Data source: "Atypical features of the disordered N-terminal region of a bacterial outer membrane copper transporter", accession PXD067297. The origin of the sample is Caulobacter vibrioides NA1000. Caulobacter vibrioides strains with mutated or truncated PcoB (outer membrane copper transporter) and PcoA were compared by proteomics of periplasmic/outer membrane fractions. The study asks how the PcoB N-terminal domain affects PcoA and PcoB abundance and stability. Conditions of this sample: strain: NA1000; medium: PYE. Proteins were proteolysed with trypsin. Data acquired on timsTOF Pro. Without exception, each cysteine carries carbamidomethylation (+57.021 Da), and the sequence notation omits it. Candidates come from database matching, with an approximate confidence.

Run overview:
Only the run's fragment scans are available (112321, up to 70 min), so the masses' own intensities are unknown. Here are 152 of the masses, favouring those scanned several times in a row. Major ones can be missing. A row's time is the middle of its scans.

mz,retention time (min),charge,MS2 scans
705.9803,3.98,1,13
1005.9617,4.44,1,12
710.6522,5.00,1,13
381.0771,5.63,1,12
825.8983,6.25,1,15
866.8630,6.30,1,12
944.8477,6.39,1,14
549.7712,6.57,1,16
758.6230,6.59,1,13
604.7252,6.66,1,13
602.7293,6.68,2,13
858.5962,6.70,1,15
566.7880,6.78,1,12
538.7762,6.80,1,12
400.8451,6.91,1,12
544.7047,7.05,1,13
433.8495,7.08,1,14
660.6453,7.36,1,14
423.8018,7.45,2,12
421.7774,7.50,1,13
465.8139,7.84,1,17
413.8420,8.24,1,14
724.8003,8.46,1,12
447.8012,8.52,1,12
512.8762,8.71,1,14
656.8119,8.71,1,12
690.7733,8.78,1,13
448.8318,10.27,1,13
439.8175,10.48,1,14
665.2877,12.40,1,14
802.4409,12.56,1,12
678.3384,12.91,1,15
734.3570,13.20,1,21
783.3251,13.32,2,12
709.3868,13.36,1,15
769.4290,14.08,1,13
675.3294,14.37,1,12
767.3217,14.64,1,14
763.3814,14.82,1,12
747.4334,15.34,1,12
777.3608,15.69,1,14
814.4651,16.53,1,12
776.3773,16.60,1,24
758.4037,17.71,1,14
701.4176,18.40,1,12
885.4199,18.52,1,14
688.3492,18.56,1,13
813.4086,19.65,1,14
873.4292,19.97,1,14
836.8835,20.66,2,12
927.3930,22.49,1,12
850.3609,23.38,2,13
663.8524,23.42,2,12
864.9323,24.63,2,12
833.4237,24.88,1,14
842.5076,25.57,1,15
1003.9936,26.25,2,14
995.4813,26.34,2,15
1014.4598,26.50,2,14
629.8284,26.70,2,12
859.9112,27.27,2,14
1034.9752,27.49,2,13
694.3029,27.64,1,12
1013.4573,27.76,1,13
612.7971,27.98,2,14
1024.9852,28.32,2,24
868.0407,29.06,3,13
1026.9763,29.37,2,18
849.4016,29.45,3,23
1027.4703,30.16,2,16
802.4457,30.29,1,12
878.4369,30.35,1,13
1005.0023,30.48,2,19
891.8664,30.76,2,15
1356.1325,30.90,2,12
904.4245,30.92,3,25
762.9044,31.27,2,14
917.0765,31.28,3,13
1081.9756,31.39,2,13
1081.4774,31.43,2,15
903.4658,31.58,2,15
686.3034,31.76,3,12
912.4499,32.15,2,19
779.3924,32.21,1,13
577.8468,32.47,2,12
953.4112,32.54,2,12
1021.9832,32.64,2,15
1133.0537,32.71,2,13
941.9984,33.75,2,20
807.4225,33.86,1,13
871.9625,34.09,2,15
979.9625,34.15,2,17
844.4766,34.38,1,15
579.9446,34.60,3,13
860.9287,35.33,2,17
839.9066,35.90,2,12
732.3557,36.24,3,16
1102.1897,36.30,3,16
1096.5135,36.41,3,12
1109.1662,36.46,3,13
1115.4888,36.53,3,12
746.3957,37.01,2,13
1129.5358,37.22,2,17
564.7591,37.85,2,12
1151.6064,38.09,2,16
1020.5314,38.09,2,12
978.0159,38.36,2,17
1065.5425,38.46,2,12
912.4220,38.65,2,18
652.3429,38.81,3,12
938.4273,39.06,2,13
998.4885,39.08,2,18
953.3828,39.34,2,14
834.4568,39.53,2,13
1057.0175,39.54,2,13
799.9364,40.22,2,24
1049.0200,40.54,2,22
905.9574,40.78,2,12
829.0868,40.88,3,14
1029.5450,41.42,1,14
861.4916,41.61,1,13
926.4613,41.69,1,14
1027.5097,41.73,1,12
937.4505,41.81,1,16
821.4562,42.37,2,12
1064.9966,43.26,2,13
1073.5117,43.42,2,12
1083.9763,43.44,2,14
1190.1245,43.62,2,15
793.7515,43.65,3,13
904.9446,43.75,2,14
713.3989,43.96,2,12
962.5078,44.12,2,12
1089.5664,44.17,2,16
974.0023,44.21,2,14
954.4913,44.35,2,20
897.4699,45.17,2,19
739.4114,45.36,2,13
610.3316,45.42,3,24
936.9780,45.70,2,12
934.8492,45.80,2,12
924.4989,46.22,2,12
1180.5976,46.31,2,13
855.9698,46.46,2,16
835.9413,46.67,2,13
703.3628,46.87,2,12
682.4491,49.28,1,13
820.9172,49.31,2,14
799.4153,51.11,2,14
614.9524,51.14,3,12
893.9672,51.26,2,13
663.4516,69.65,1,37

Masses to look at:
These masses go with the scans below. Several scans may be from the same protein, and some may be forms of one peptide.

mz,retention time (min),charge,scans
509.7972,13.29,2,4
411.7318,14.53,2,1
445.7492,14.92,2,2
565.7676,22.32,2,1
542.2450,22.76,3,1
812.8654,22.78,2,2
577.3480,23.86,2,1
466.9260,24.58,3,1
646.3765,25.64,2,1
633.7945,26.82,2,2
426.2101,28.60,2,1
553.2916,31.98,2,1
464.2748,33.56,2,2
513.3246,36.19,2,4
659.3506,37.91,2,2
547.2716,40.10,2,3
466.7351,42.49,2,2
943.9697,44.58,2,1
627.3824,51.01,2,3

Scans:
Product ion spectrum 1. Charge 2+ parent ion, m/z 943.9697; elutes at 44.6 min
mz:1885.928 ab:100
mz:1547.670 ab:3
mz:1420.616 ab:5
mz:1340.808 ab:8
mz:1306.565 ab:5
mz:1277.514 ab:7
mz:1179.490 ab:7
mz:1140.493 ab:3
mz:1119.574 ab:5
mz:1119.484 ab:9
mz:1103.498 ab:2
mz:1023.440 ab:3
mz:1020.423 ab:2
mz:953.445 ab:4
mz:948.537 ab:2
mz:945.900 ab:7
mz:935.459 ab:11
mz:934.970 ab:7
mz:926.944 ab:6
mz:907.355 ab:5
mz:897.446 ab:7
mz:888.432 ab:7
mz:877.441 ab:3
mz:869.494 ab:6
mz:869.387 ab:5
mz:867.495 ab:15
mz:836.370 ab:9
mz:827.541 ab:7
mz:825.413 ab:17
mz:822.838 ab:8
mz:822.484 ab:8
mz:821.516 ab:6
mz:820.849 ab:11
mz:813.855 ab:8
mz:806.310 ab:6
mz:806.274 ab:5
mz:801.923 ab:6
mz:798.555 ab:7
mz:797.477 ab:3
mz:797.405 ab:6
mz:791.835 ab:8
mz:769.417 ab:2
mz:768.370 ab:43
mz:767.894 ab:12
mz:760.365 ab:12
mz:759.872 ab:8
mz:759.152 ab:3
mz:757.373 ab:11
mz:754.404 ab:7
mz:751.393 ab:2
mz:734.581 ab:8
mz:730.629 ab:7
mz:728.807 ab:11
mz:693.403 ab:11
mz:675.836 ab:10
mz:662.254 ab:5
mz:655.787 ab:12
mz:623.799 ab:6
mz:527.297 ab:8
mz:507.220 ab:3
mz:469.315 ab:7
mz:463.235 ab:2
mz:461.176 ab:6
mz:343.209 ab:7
Peptide candidates: no peptide assigned

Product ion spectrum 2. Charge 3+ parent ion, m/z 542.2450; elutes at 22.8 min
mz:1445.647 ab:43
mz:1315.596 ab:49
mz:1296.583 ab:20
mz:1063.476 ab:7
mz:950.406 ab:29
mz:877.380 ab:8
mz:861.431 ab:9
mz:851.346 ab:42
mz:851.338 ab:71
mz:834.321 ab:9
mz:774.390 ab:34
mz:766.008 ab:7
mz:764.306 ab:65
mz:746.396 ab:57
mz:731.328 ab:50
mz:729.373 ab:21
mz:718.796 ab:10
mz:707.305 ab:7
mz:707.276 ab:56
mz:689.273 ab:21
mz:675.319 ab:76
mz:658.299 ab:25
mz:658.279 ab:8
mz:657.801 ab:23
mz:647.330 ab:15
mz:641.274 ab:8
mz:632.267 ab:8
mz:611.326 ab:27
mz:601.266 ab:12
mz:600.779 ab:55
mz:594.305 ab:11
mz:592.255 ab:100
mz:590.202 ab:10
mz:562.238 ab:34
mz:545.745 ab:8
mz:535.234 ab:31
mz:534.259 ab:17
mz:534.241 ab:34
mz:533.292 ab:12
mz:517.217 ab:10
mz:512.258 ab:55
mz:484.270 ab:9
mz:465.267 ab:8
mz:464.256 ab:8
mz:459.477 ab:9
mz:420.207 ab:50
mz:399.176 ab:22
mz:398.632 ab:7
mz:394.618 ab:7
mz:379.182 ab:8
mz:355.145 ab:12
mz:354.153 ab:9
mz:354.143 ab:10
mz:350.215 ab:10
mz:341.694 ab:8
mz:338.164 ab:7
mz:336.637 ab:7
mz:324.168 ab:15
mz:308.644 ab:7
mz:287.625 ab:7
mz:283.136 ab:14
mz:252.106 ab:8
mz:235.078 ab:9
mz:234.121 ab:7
Peptide candidates:
1. YFNHLVSGDGDSADK - confident, 99%
Peak identities:
mz,ion
592.255,y6+
675.319,b5+
851.338,y9+
764.306,y8+
746.396,a6+
707.276,y7+
600.779,y12++
512.258,internal FNHL
731.328,y14++
420.207,y4+
562.238,b4+
774.390,b6+
534.241,a4+
535.234,y5+
950.406,y10+
658.299,b5-NH3+
657.801,y13++
399.176,internal FNH
689.273,y7-H2O+
1296.583,y13-H2O+
647.330,a5+
350.215,internal HLV
517.217,y5-H2O+
354.143,y7++
834.321,y9-NH3+
861.431,b7+
252.106,internal NH
464.256,internal NHLV
545.745,b10++
379.182,b6-NH3++
1063.476,y11+
338.164,b5++
287.625,y6-H2O++

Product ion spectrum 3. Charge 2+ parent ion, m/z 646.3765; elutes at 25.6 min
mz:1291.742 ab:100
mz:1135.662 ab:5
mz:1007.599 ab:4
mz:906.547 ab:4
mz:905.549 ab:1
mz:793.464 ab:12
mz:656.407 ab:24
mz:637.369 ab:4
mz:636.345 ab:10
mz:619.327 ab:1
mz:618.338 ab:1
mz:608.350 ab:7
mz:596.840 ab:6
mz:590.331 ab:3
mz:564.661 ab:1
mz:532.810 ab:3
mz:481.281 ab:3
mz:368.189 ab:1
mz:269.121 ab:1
Peptide candidates:
1. VGAGTLHPATVLR - confident, 99%
Peak identities:
mz,ion
1291.742,precursor+
656.407,y6+
793.464,y7+
636.345,b7+
608.350,a7+
596.840,y12++
1135.662,y11+
1007.599,y9+
906.547,y8+
637.369,precursor-H2O++
481.281,b6-H2O+
532.810,y10++
368.189,b5-H2O+
618.338,b7-H2O+

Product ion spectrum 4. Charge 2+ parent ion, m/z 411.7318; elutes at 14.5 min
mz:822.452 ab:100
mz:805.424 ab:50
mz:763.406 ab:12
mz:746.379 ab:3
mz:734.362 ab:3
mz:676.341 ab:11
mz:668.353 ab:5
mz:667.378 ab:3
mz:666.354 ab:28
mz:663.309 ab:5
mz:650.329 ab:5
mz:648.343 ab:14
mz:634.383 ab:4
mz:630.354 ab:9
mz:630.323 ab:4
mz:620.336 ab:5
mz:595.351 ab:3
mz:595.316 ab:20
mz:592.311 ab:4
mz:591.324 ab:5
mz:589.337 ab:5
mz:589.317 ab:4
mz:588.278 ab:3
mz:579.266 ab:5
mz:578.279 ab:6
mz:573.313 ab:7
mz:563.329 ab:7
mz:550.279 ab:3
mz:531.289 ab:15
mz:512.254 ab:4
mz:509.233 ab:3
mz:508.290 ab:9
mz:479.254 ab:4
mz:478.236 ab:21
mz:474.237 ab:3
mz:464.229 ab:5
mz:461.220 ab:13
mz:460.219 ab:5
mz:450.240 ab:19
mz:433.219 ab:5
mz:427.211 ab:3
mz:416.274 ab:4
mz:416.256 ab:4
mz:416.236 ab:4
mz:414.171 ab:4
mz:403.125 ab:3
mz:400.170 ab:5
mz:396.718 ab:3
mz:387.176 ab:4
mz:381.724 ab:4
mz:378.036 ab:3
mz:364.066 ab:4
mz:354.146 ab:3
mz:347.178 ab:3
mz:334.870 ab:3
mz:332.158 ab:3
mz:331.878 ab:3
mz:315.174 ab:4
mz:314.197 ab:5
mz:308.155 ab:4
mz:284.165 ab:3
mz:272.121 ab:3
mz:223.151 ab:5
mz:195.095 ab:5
Peptide candidates:
1. RASYIGR - confident, 99%
Peak identities:
mz,ion
822.452,precursor+
666.354,y6+
478.236,b4+
595.316,y5+
648.343,b6+
461.220,b4-NH3+
508.290,y4+
563.329,a5+
573.313,b5-H2O+
591.324,b5+
315.174,b3+

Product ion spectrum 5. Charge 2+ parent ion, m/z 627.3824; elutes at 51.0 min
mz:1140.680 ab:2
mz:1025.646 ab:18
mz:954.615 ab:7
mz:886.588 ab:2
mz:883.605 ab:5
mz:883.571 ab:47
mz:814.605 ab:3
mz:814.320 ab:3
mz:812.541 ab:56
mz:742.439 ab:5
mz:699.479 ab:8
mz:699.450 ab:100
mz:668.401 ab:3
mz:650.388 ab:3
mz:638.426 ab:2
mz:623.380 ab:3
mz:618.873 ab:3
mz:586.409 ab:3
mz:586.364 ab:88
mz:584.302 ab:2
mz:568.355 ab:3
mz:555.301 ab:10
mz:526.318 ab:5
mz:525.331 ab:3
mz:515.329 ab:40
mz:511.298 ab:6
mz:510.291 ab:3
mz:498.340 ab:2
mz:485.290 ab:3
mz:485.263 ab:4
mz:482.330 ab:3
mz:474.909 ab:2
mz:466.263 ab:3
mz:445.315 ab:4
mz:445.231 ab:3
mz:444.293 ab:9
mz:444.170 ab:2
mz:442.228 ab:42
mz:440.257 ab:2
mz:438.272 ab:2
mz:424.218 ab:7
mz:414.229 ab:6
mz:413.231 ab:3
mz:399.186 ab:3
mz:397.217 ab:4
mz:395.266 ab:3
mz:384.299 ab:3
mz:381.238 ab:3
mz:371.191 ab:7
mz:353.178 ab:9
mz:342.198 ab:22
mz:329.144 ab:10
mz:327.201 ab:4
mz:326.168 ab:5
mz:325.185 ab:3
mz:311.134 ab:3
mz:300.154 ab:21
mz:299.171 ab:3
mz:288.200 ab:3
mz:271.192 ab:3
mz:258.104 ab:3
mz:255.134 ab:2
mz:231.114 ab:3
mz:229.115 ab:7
Peptide candidates:
1. LDAAALIAAGVIR - confident, 99%
Peak identities:
mz,ion
699.450,y7+
586.364,y6+
812.541,y8+
883.571,y9+
442.228,b5+
515.329,y5+
300.154,b3+
1025.646,y11+
329.144,internal DAAA
444.293,y4+
353.178,b4-H2O+
424.218,b5-H2O+
954.615,y10+
371.191,b4+
229.115,b2+
327.201,internal AAAL
618.873,precursor-NH3++
668.401,b7+
299.171,internal AAGV
650.388,b7-H2O+
288.200,y2+
1140.680,y12+

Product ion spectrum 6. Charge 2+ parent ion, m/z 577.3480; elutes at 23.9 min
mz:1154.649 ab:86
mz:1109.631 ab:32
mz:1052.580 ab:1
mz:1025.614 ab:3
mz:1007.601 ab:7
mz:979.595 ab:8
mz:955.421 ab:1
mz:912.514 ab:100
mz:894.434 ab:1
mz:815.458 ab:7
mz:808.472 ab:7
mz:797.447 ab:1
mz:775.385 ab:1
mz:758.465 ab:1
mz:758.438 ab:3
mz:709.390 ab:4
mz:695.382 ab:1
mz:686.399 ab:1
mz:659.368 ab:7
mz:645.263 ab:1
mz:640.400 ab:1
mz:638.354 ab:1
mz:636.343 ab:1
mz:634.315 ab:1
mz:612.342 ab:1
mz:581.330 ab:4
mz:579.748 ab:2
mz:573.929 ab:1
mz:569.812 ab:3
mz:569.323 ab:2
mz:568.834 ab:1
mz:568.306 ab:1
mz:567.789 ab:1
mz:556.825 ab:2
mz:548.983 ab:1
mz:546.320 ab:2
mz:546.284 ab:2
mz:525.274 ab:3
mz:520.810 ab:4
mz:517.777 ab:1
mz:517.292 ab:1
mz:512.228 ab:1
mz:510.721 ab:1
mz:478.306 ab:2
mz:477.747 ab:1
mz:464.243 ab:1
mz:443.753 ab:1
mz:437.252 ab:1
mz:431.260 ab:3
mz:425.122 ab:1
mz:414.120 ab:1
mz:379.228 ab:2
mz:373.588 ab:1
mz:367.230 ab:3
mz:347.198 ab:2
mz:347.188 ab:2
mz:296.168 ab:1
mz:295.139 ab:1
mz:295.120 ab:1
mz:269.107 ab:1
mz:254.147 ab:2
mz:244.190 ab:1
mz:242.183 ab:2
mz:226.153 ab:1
Peptide candidates:
1. LKPGVLDVQGK - confident, 99%
Peak identities:
mz,ion
912.514,y9+
979.595,a10+
1007.601,b10+
659.368,y6+
815.458,y8+
581.330,internal PGVLDV
520.810,y10++
367.230,internal PGVL
758.438,y7+
431.260,y4+
254.147,internal PGV
546.284,y5+
242.183,b2+
478.306,b5-NH3+
379.228,b4-NH3+
797.447,y8-H2O+
568.834,precursor-NH3++
226.153,internal KP

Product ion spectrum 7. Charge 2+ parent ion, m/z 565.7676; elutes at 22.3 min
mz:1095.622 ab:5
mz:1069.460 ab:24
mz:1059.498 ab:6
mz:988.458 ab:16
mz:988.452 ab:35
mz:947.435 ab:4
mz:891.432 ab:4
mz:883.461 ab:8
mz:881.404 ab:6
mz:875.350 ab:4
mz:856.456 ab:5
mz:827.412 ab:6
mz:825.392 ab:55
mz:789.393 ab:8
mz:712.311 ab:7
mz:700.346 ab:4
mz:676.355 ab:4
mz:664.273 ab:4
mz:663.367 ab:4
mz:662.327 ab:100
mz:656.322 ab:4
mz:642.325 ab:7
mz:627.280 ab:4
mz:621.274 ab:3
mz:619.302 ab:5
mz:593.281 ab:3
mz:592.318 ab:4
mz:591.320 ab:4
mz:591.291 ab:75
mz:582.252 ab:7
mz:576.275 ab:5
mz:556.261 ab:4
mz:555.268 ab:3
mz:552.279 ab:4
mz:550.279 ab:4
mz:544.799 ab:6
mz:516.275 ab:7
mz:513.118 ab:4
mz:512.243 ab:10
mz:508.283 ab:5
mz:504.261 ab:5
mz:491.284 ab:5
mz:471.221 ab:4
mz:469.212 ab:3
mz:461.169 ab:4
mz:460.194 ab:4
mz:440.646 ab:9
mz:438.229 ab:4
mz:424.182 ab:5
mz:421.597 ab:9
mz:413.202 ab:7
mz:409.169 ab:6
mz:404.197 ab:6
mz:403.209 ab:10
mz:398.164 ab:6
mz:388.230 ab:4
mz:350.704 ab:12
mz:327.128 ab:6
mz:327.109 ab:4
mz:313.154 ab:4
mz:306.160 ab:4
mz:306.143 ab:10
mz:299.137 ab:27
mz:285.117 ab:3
Peptide candidates:
1. AAYYASTPMR - confident, 99%
Peak identities:
mz,ion
662.327,y6+
591.291,y5+
825.392,b8+
988.458,y8+
403.209,y3+
306.143,b3+
413.202,y7++
404.197,y7-H2O++
1059.498,y9+
504.261,y4+
306.160,y2+
627.280,b6+
469.212,b4+

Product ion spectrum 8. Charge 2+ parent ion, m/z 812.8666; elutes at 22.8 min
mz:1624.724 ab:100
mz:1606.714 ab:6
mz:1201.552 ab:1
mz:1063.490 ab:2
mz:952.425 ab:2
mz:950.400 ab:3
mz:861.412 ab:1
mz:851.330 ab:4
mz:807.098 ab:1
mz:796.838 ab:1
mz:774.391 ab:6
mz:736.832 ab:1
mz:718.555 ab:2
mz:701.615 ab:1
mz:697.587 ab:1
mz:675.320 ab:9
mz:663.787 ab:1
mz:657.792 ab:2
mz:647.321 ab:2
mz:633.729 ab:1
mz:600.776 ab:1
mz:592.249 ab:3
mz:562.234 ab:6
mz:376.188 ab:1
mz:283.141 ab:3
Same neutral mass as scan 2, in a different charge state and at about the same time. Recurring here: that scan's b6+, b7+, y6+, y9+, y10+, y11+, y12++ and y13++.
Peptide candidates:
1. YFNHLVSGDGDSADK - confident, 99%
Peak identities:
mz,ion
675.320,b5+
774.391,b6+
562.234,b4+
851.330,y9+
950.400,y10+
592.249,y6+
283.141,a2+
647.321,a5+
657.792,y13++
1063.490,y11+
861.412,b7+
600.776,y12++

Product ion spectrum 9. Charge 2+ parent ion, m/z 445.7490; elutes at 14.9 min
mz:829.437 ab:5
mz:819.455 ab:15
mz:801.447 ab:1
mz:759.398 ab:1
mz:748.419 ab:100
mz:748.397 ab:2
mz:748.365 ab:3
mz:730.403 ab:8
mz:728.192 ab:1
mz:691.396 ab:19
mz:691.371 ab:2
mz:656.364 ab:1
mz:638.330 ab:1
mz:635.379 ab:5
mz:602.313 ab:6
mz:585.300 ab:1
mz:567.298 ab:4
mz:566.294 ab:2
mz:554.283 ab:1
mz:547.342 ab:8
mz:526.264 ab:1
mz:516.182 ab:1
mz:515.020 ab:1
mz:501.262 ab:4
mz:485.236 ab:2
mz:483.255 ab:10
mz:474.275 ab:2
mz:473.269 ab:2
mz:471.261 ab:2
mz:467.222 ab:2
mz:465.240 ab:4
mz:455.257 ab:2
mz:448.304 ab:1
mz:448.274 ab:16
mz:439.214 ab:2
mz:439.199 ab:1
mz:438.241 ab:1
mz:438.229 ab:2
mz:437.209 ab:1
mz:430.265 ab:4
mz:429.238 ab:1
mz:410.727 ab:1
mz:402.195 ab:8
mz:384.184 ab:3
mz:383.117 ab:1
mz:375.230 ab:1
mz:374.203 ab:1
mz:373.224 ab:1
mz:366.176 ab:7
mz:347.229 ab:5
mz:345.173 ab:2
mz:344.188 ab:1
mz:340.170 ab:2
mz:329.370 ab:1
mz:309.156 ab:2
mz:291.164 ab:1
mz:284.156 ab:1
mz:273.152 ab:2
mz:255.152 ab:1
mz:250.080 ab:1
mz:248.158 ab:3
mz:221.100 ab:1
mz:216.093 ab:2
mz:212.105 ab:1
Peptide candidates:
1. AAGGSVTVTK - confident, 99%
Peak identities:
mz,ion
748.419,y8+
691.396,y7+
448.274,y4+
819.455,y9+
730.403,y8-H2O+
547.342,y5+
347.229,y3+
430.265,y4-H2O+
248.158,y2+
345.173,internal GSVT
801.447,y9-H2O+
526.264,b7-H2O+

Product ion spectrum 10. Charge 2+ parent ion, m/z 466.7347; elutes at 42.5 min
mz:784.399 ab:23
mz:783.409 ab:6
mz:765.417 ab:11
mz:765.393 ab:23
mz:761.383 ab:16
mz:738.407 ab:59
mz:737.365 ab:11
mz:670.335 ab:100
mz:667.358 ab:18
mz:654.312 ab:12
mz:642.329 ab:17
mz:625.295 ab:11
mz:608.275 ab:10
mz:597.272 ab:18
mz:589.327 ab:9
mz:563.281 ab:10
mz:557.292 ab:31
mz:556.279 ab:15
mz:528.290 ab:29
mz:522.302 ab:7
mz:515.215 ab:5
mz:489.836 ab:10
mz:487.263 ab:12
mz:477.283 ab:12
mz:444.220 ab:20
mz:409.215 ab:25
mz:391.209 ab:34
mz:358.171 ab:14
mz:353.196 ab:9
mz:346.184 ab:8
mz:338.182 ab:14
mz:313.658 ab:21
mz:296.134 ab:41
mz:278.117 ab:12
Peptide candidates:
1. ASHLFNLM - probable, 95%
Peak identities:
mz,ion
670.335,b6+
296.134,b3+
391.209,b4-H2O+
528.290,a5+
409.215,b4+
765.393,b7-H2O+
642.329,a6+
556.279,b5+
338.182,internal SHL
278.117,b3-H2O+
783.409,b7+

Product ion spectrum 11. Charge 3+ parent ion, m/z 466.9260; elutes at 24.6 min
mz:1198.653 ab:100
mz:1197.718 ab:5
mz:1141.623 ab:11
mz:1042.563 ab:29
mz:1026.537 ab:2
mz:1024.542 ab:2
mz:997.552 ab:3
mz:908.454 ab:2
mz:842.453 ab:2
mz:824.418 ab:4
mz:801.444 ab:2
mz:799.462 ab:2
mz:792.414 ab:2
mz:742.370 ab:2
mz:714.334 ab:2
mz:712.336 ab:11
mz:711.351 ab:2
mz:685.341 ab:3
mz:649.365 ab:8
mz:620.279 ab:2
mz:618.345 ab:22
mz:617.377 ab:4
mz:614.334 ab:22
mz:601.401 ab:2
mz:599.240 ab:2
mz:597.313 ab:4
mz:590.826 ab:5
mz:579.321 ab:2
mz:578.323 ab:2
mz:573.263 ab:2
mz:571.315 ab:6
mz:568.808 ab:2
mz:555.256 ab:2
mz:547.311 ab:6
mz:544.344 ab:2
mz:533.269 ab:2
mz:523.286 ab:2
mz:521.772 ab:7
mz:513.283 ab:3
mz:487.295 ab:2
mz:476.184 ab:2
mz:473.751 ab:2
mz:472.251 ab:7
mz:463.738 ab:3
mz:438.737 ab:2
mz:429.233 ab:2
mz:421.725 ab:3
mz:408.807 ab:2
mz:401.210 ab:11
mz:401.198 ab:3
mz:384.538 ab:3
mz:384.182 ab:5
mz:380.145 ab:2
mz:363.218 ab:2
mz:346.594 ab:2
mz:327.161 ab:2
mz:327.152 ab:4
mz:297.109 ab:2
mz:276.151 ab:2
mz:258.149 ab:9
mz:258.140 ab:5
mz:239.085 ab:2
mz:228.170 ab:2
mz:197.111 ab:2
Peptide candidates:
1. TVGVVTLDGRPER - confident, 99%
Peak identities:
mz,ion
1198.653,y11+
1042.563,y9+
614.334,y5+
1141.623,y10+
712.336,y6-NH3+
401.210,y3+
258.149,b3+
649.365,y12++
472.251,y8++
571.315,y10++
384.182,y3-NH3+
590.826,y11-H2O++
597.313,y5-NH3+
824.418,y7-H2O+
463.738,y8-NH3++
421.725,y7++
513.283,y9-NH3++
1024.542,y9-H2O+
842.453,b9+
429.233,internal VTLD
711.351,y6-H2O+

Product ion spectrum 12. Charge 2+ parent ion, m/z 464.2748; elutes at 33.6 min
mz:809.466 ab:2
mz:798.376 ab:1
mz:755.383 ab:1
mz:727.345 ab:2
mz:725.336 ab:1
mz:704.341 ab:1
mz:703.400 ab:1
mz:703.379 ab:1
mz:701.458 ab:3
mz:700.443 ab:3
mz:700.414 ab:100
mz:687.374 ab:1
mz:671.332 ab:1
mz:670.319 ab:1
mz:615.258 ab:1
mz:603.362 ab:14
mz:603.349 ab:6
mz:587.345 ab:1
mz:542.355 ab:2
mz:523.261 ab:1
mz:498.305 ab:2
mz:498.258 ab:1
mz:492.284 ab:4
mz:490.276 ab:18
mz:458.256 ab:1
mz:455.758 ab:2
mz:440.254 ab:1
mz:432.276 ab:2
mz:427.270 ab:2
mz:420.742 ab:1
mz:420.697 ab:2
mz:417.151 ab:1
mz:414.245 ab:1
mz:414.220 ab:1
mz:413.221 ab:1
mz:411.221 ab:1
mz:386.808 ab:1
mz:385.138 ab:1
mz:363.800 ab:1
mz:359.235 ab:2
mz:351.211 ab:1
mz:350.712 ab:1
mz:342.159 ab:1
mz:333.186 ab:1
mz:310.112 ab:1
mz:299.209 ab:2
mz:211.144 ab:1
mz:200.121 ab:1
Peptide candidates:
1. QVPLMLAR - probable, 95%
Peak identities:
mz,ion
700.414,y6+
490.276,y4+
603.362,y5+
359.235,y3+
455.758,precursor-NH3++
350.712,y6++
211.144,internal PL

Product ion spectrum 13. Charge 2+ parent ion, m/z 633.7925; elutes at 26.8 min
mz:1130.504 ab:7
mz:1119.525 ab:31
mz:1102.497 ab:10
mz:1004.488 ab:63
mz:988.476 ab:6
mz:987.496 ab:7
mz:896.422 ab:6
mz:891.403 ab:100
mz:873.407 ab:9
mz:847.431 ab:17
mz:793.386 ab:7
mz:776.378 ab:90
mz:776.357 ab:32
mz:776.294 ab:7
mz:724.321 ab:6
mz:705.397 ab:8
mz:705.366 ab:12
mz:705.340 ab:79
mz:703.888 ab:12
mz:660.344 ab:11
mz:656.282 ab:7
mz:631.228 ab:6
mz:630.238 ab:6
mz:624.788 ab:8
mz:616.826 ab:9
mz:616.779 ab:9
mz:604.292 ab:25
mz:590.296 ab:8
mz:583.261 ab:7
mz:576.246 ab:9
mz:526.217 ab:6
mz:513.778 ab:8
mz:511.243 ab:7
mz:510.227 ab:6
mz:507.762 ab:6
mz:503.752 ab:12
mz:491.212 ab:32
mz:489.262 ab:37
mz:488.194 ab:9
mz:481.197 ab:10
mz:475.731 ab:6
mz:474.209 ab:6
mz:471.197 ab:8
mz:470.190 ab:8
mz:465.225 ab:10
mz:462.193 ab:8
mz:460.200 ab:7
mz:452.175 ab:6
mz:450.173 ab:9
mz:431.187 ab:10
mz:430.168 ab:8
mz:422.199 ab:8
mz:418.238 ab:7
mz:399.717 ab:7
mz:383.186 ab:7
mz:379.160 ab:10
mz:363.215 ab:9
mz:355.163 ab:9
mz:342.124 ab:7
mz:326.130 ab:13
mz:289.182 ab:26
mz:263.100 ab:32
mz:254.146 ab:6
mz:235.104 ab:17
Peptide candidates:
1. FDLDATDAEAAK - confident, 99%
Peak identities:
mz,ion
891.403,y9+
776.378,y8+
705.340,y7+
1004.488,y10+
489.262,y5+
263.100,b2+
491.212,b4+
1119.525,y11+
289.182,y3+
604.292,y6+
235.104,a2+
1102.497,y11-NH3+
624.788,precursor-H2O++

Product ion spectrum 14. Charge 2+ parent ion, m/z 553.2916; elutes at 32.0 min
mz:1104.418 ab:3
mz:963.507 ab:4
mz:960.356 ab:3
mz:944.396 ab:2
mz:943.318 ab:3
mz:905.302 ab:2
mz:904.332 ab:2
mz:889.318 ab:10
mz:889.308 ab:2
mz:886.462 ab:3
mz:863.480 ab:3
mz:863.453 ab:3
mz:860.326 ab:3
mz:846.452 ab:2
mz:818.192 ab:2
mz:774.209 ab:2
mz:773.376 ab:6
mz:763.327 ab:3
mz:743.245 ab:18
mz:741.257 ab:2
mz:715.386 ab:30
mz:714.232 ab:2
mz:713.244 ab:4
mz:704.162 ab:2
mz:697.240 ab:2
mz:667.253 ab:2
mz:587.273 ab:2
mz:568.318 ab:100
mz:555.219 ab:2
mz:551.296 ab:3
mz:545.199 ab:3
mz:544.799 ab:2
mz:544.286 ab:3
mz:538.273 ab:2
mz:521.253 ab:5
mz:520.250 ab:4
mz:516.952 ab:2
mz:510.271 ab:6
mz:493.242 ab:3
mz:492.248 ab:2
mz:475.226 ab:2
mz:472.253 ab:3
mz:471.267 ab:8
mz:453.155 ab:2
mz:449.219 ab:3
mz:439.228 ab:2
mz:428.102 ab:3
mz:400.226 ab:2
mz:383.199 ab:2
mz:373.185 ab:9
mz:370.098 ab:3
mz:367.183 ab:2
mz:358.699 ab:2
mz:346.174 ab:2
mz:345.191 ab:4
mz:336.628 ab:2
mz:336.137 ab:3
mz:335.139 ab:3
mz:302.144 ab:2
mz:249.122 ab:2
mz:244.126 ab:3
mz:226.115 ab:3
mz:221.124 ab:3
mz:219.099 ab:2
Peptide candidates:
1. AATFFPAGPAR - confident, 99%
Peak identities:
mz,ion
568.318,y6+
715.386,y7+
373.185,b4-H2O+
471.267,y5+
510.271,a5+
520.250,b5-H2O+
963.507,y9+
551.296,y6-NH3+
244.126,b3+
226.115,b3-H2O+
493.242,internal TFFP
544.286,precursor-H2O++
400.226,y4+
383.199,y4-NH3+
538.273,b5+
249.122,internal TF

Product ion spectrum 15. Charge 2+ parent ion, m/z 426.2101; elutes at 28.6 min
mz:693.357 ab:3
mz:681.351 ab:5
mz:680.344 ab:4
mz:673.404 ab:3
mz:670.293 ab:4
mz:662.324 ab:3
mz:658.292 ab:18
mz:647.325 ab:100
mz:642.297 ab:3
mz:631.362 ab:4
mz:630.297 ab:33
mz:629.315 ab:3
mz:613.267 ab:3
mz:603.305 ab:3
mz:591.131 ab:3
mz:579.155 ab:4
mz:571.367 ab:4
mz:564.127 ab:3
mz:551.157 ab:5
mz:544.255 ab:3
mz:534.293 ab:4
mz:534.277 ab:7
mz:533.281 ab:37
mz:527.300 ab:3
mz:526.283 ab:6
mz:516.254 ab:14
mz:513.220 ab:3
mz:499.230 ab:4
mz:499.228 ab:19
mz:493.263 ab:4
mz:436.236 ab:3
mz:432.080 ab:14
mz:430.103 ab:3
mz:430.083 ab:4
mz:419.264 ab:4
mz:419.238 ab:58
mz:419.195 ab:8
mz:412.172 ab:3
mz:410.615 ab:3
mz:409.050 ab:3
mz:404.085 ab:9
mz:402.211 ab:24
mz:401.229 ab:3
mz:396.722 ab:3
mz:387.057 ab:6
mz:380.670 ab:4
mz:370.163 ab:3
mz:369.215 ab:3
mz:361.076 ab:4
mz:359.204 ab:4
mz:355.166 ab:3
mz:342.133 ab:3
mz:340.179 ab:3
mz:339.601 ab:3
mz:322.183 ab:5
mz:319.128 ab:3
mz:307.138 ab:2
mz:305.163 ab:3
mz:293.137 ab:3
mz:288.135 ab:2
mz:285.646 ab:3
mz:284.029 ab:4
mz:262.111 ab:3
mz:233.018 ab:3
Peptide candidates:
1. GFNNPFR - confident, 98%
Peak identities:
mz,ion
647.325,y5+
419.238,y3+
533.281,y4+
630.297,y5-NH3+
402.211,y3-NH3+
516.254,y4-NH3+
322.183,y2+
401.229,y3-H2O+
305.163,y2-NH3+

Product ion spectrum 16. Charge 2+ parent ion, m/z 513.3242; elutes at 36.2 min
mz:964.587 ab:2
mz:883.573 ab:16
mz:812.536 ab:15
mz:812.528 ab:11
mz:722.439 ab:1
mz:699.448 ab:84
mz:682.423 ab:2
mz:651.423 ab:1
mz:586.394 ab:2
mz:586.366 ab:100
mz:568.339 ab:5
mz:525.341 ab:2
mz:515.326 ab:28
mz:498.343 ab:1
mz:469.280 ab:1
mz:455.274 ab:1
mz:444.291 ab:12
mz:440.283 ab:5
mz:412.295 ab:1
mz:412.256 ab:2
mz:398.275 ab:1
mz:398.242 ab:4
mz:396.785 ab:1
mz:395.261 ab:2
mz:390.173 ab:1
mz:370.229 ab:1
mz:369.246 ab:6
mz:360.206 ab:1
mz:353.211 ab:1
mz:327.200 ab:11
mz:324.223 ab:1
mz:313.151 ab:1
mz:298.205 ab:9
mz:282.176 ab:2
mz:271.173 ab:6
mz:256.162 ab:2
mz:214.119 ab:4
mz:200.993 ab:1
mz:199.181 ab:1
Relative to scan 5, the neutral mass is about 228.12 Da lighter. The peaks in common include that scan's y4+, y5+, y6+, y7+, y8+ and y9+. Moved by the same mass: scan 5's b7+ to 440.283 (b5+ here).
Peptide candidates:
1. AAALIAAGVIR - confident, 99%
Peak identities:
mz,ion
586.366,y6+
699.448,y7+
515.326,y5+
883.573,y9+
812.536,y8+
444.291,y4+
327.200,b4+
271.173,y2-NH3+
369.246,internal AALI
440.283,b5+
214.119,b3+
682.423,y7-NH3+

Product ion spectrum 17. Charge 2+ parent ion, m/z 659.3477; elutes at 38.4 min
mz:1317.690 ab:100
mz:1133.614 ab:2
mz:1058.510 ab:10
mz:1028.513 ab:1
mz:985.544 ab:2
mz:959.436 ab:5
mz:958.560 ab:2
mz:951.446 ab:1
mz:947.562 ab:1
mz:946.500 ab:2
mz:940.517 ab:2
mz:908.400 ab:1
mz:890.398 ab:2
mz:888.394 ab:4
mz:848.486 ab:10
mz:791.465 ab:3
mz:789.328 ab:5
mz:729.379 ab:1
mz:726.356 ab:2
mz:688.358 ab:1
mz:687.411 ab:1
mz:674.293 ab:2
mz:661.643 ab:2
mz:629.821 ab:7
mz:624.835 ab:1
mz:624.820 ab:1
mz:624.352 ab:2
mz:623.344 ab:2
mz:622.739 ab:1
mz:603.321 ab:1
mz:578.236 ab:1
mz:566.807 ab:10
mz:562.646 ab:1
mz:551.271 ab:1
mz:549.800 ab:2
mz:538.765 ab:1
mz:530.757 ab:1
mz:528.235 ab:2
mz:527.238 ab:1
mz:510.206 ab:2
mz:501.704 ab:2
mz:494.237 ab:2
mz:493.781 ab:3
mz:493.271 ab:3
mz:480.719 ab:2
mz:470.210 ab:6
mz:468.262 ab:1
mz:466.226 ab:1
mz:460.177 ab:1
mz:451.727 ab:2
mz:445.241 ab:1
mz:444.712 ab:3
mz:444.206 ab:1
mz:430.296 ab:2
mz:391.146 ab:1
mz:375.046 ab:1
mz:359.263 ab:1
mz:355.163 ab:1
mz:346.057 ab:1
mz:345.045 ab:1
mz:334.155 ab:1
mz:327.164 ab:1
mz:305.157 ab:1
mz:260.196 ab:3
Peptide candidates:
1. ANFHGFDVAVLK - confident, 99%
Peak identities:
mz,ion
1317.690,precursor+
848.486,y8+
1058.510,b10+
566.807,y10++
470.210,b4+
959.436,b9+
789.328,b7+
888.394,b8+
260.196,y2+
493.271,y9++
791.465,y7+
444.712,b8++
510.206,b5-NH3+
985.544,y9+
430.296,y4+
674.293,b6+
527.238,b5+
305.157,a3+
359.263,y3+

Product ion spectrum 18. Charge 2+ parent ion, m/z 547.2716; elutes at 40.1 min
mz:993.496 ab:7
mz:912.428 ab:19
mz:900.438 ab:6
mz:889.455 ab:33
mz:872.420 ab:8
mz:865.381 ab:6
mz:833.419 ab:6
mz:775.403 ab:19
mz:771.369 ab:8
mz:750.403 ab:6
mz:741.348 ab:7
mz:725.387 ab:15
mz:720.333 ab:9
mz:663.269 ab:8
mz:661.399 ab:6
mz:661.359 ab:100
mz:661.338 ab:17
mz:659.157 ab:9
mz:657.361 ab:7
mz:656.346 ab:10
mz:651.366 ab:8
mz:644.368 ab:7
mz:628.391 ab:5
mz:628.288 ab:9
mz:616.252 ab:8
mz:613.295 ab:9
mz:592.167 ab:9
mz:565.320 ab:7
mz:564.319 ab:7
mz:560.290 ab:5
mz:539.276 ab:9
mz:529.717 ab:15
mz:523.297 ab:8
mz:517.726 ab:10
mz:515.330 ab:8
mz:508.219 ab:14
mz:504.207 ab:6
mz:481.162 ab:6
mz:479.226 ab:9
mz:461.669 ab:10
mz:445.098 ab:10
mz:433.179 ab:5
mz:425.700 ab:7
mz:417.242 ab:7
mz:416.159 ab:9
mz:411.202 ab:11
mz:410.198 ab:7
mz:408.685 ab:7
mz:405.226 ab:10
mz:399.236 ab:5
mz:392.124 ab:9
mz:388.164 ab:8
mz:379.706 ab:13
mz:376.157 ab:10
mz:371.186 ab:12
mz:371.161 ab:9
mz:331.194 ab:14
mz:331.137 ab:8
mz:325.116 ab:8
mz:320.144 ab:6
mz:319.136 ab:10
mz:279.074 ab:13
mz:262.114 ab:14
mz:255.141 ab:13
Against scan 15, the neutral mass is about 242.12 Da heavier. Shifted by that mass: scan 15's y3+ to 661.359 (y5+ here), y4+ to 775.403 (y6+ here), y5+ to 889.455 (y7+ here).
Peptide candidates:
1. GFNNPFRLE - confident, 99%
Peak identities:
mz,ion
661.359,y5+
889.455,y7+
775.403,y6+
319.136,b3+
376.157,internal FNN
416.159,b4-NH3+
872.420,y7-NH3+
408.685,b7-NH3++
417.242,y3+
399.236,y3-H2O+
433.179,b4+

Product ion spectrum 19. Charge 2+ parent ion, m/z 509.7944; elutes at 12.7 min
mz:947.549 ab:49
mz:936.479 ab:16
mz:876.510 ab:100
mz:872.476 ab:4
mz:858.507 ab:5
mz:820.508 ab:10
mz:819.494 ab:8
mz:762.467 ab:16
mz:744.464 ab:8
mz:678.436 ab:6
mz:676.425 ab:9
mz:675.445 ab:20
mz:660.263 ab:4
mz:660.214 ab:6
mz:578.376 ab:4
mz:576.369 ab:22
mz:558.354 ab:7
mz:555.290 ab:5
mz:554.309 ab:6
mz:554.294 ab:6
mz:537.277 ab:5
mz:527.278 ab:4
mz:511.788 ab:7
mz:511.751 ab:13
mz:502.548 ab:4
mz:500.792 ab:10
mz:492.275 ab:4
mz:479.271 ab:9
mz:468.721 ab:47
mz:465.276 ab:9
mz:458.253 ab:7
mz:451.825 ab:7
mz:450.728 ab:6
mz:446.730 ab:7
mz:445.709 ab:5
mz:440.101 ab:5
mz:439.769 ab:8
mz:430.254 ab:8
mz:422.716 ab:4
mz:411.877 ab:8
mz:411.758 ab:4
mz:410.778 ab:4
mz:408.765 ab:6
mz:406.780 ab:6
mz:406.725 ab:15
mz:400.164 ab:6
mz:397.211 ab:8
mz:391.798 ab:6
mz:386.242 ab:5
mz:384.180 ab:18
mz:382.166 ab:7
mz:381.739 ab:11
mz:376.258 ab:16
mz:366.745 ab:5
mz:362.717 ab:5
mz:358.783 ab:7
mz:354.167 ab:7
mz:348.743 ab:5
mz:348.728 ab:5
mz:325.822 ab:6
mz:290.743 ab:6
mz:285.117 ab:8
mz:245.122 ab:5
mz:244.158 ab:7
Compared with scan 9, this peptide measures about 128.09 Da heavier. Moved by the same mass: scan 9's y2+ to 376.258 (y3+ here), y4+ to 576.369 (y5+ here), y5+ to 675.445 (y6+ here), y7+ to 819.494 (y8+ here), y8+ to 876.510 (y9+ here).
Peptide candidates:
1. AAGGSVTVTKK - confident, 99%
Peak identities:
mz,ion
876.510,y9+
947.549,y10+
576.369,y5+
675.445,y6+
376.258,y3+
762.467,y7+
381.739,y7++
500.792,precursor-H2O++
465.276,y10-H2O++
819.494,y8+
744.464,y7-H2O+
430.254,y9-NH3++
558.354,y5-H2O+
858.507,y9-H2O+
872.476,b10+

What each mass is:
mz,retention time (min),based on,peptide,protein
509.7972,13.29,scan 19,AAGGSVTVTKK,rplO
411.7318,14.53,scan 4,RASYIGR,glyQ
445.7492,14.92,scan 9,AAGGSVTVTK,rplO
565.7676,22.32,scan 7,AAYYASTPMR,Poly(3-hydroxyalkanoate) depolymerase (A0A0H3C4T8)
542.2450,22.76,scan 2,YFNHLVSGDGDSADK,Poly(3-hydroxyalkanoate) depolymerase (A0A0H3C4T8)
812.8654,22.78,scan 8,YFNHLVSGDGDSADK,Poly(3-hydroxyalkanoate) depolymerase (A0A0H3C4T8)
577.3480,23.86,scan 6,LKPGVLDVQGK,purS
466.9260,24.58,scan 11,TVGVVTLDGRPER,"Ribonuclease, CafA family (A0A0H3C9R2)"
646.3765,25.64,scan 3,VGAGTLHPATVLR,glyQ
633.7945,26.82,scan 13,FDLDATDAEAAK,purS
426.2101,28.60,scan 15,GFNNPFR,rplO
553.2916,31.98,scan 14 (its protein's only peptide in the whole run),AATFFPAGPAR,Lysophospholipase L2 (A0A0H3CAE8) (rests on one peptide)
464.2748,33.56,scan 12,QVPLMLAR,glyQ
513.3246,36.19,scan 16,AAALIAAGVIR,rplO
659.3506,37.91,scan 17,ANFHGFDVAVLK,glyQ
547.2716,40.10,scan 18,GFNNPFRLE,rplO
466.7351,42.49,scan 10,ASHLFNLM,glyQ
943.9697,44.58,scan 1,not assigned,-
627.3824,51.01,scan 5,LDAAALIAAGVIR,rplO

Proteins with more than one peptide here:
- Scans 2, 7 and 8: 2 peptides of Poly(3-hydroxyalkanoate) depolymerase (CCNA_00250, A0A0H3C4T8). These scans cover residues 8-17 and 279-293 of its 420 residues.
- Scans 3, 4, 10, 12 and 17: 5 peptides of Glycine--tRNA ligase alpha subunit (glyQ, B8H516). These scans cover residues 35-47, 211-222, 231-238, 256-263 and 274-280 of its 299 residues.
- Scans 5, 9, 15, 16, 18 and 19: 6 peptides of Large ribosomal subunit protein uL15 (rplO, B8H4F3). These scans cover residues 65-73, 97-109 and 144-154 of its 161 residues.
- Scans 6 and 13: 2 peptides of Phosphoribosylformylglycinamidine synthase subunit PurS (purS, A0A0H3CCH0). These scans cover residues 9-19 and 44-55 of its 79 residues.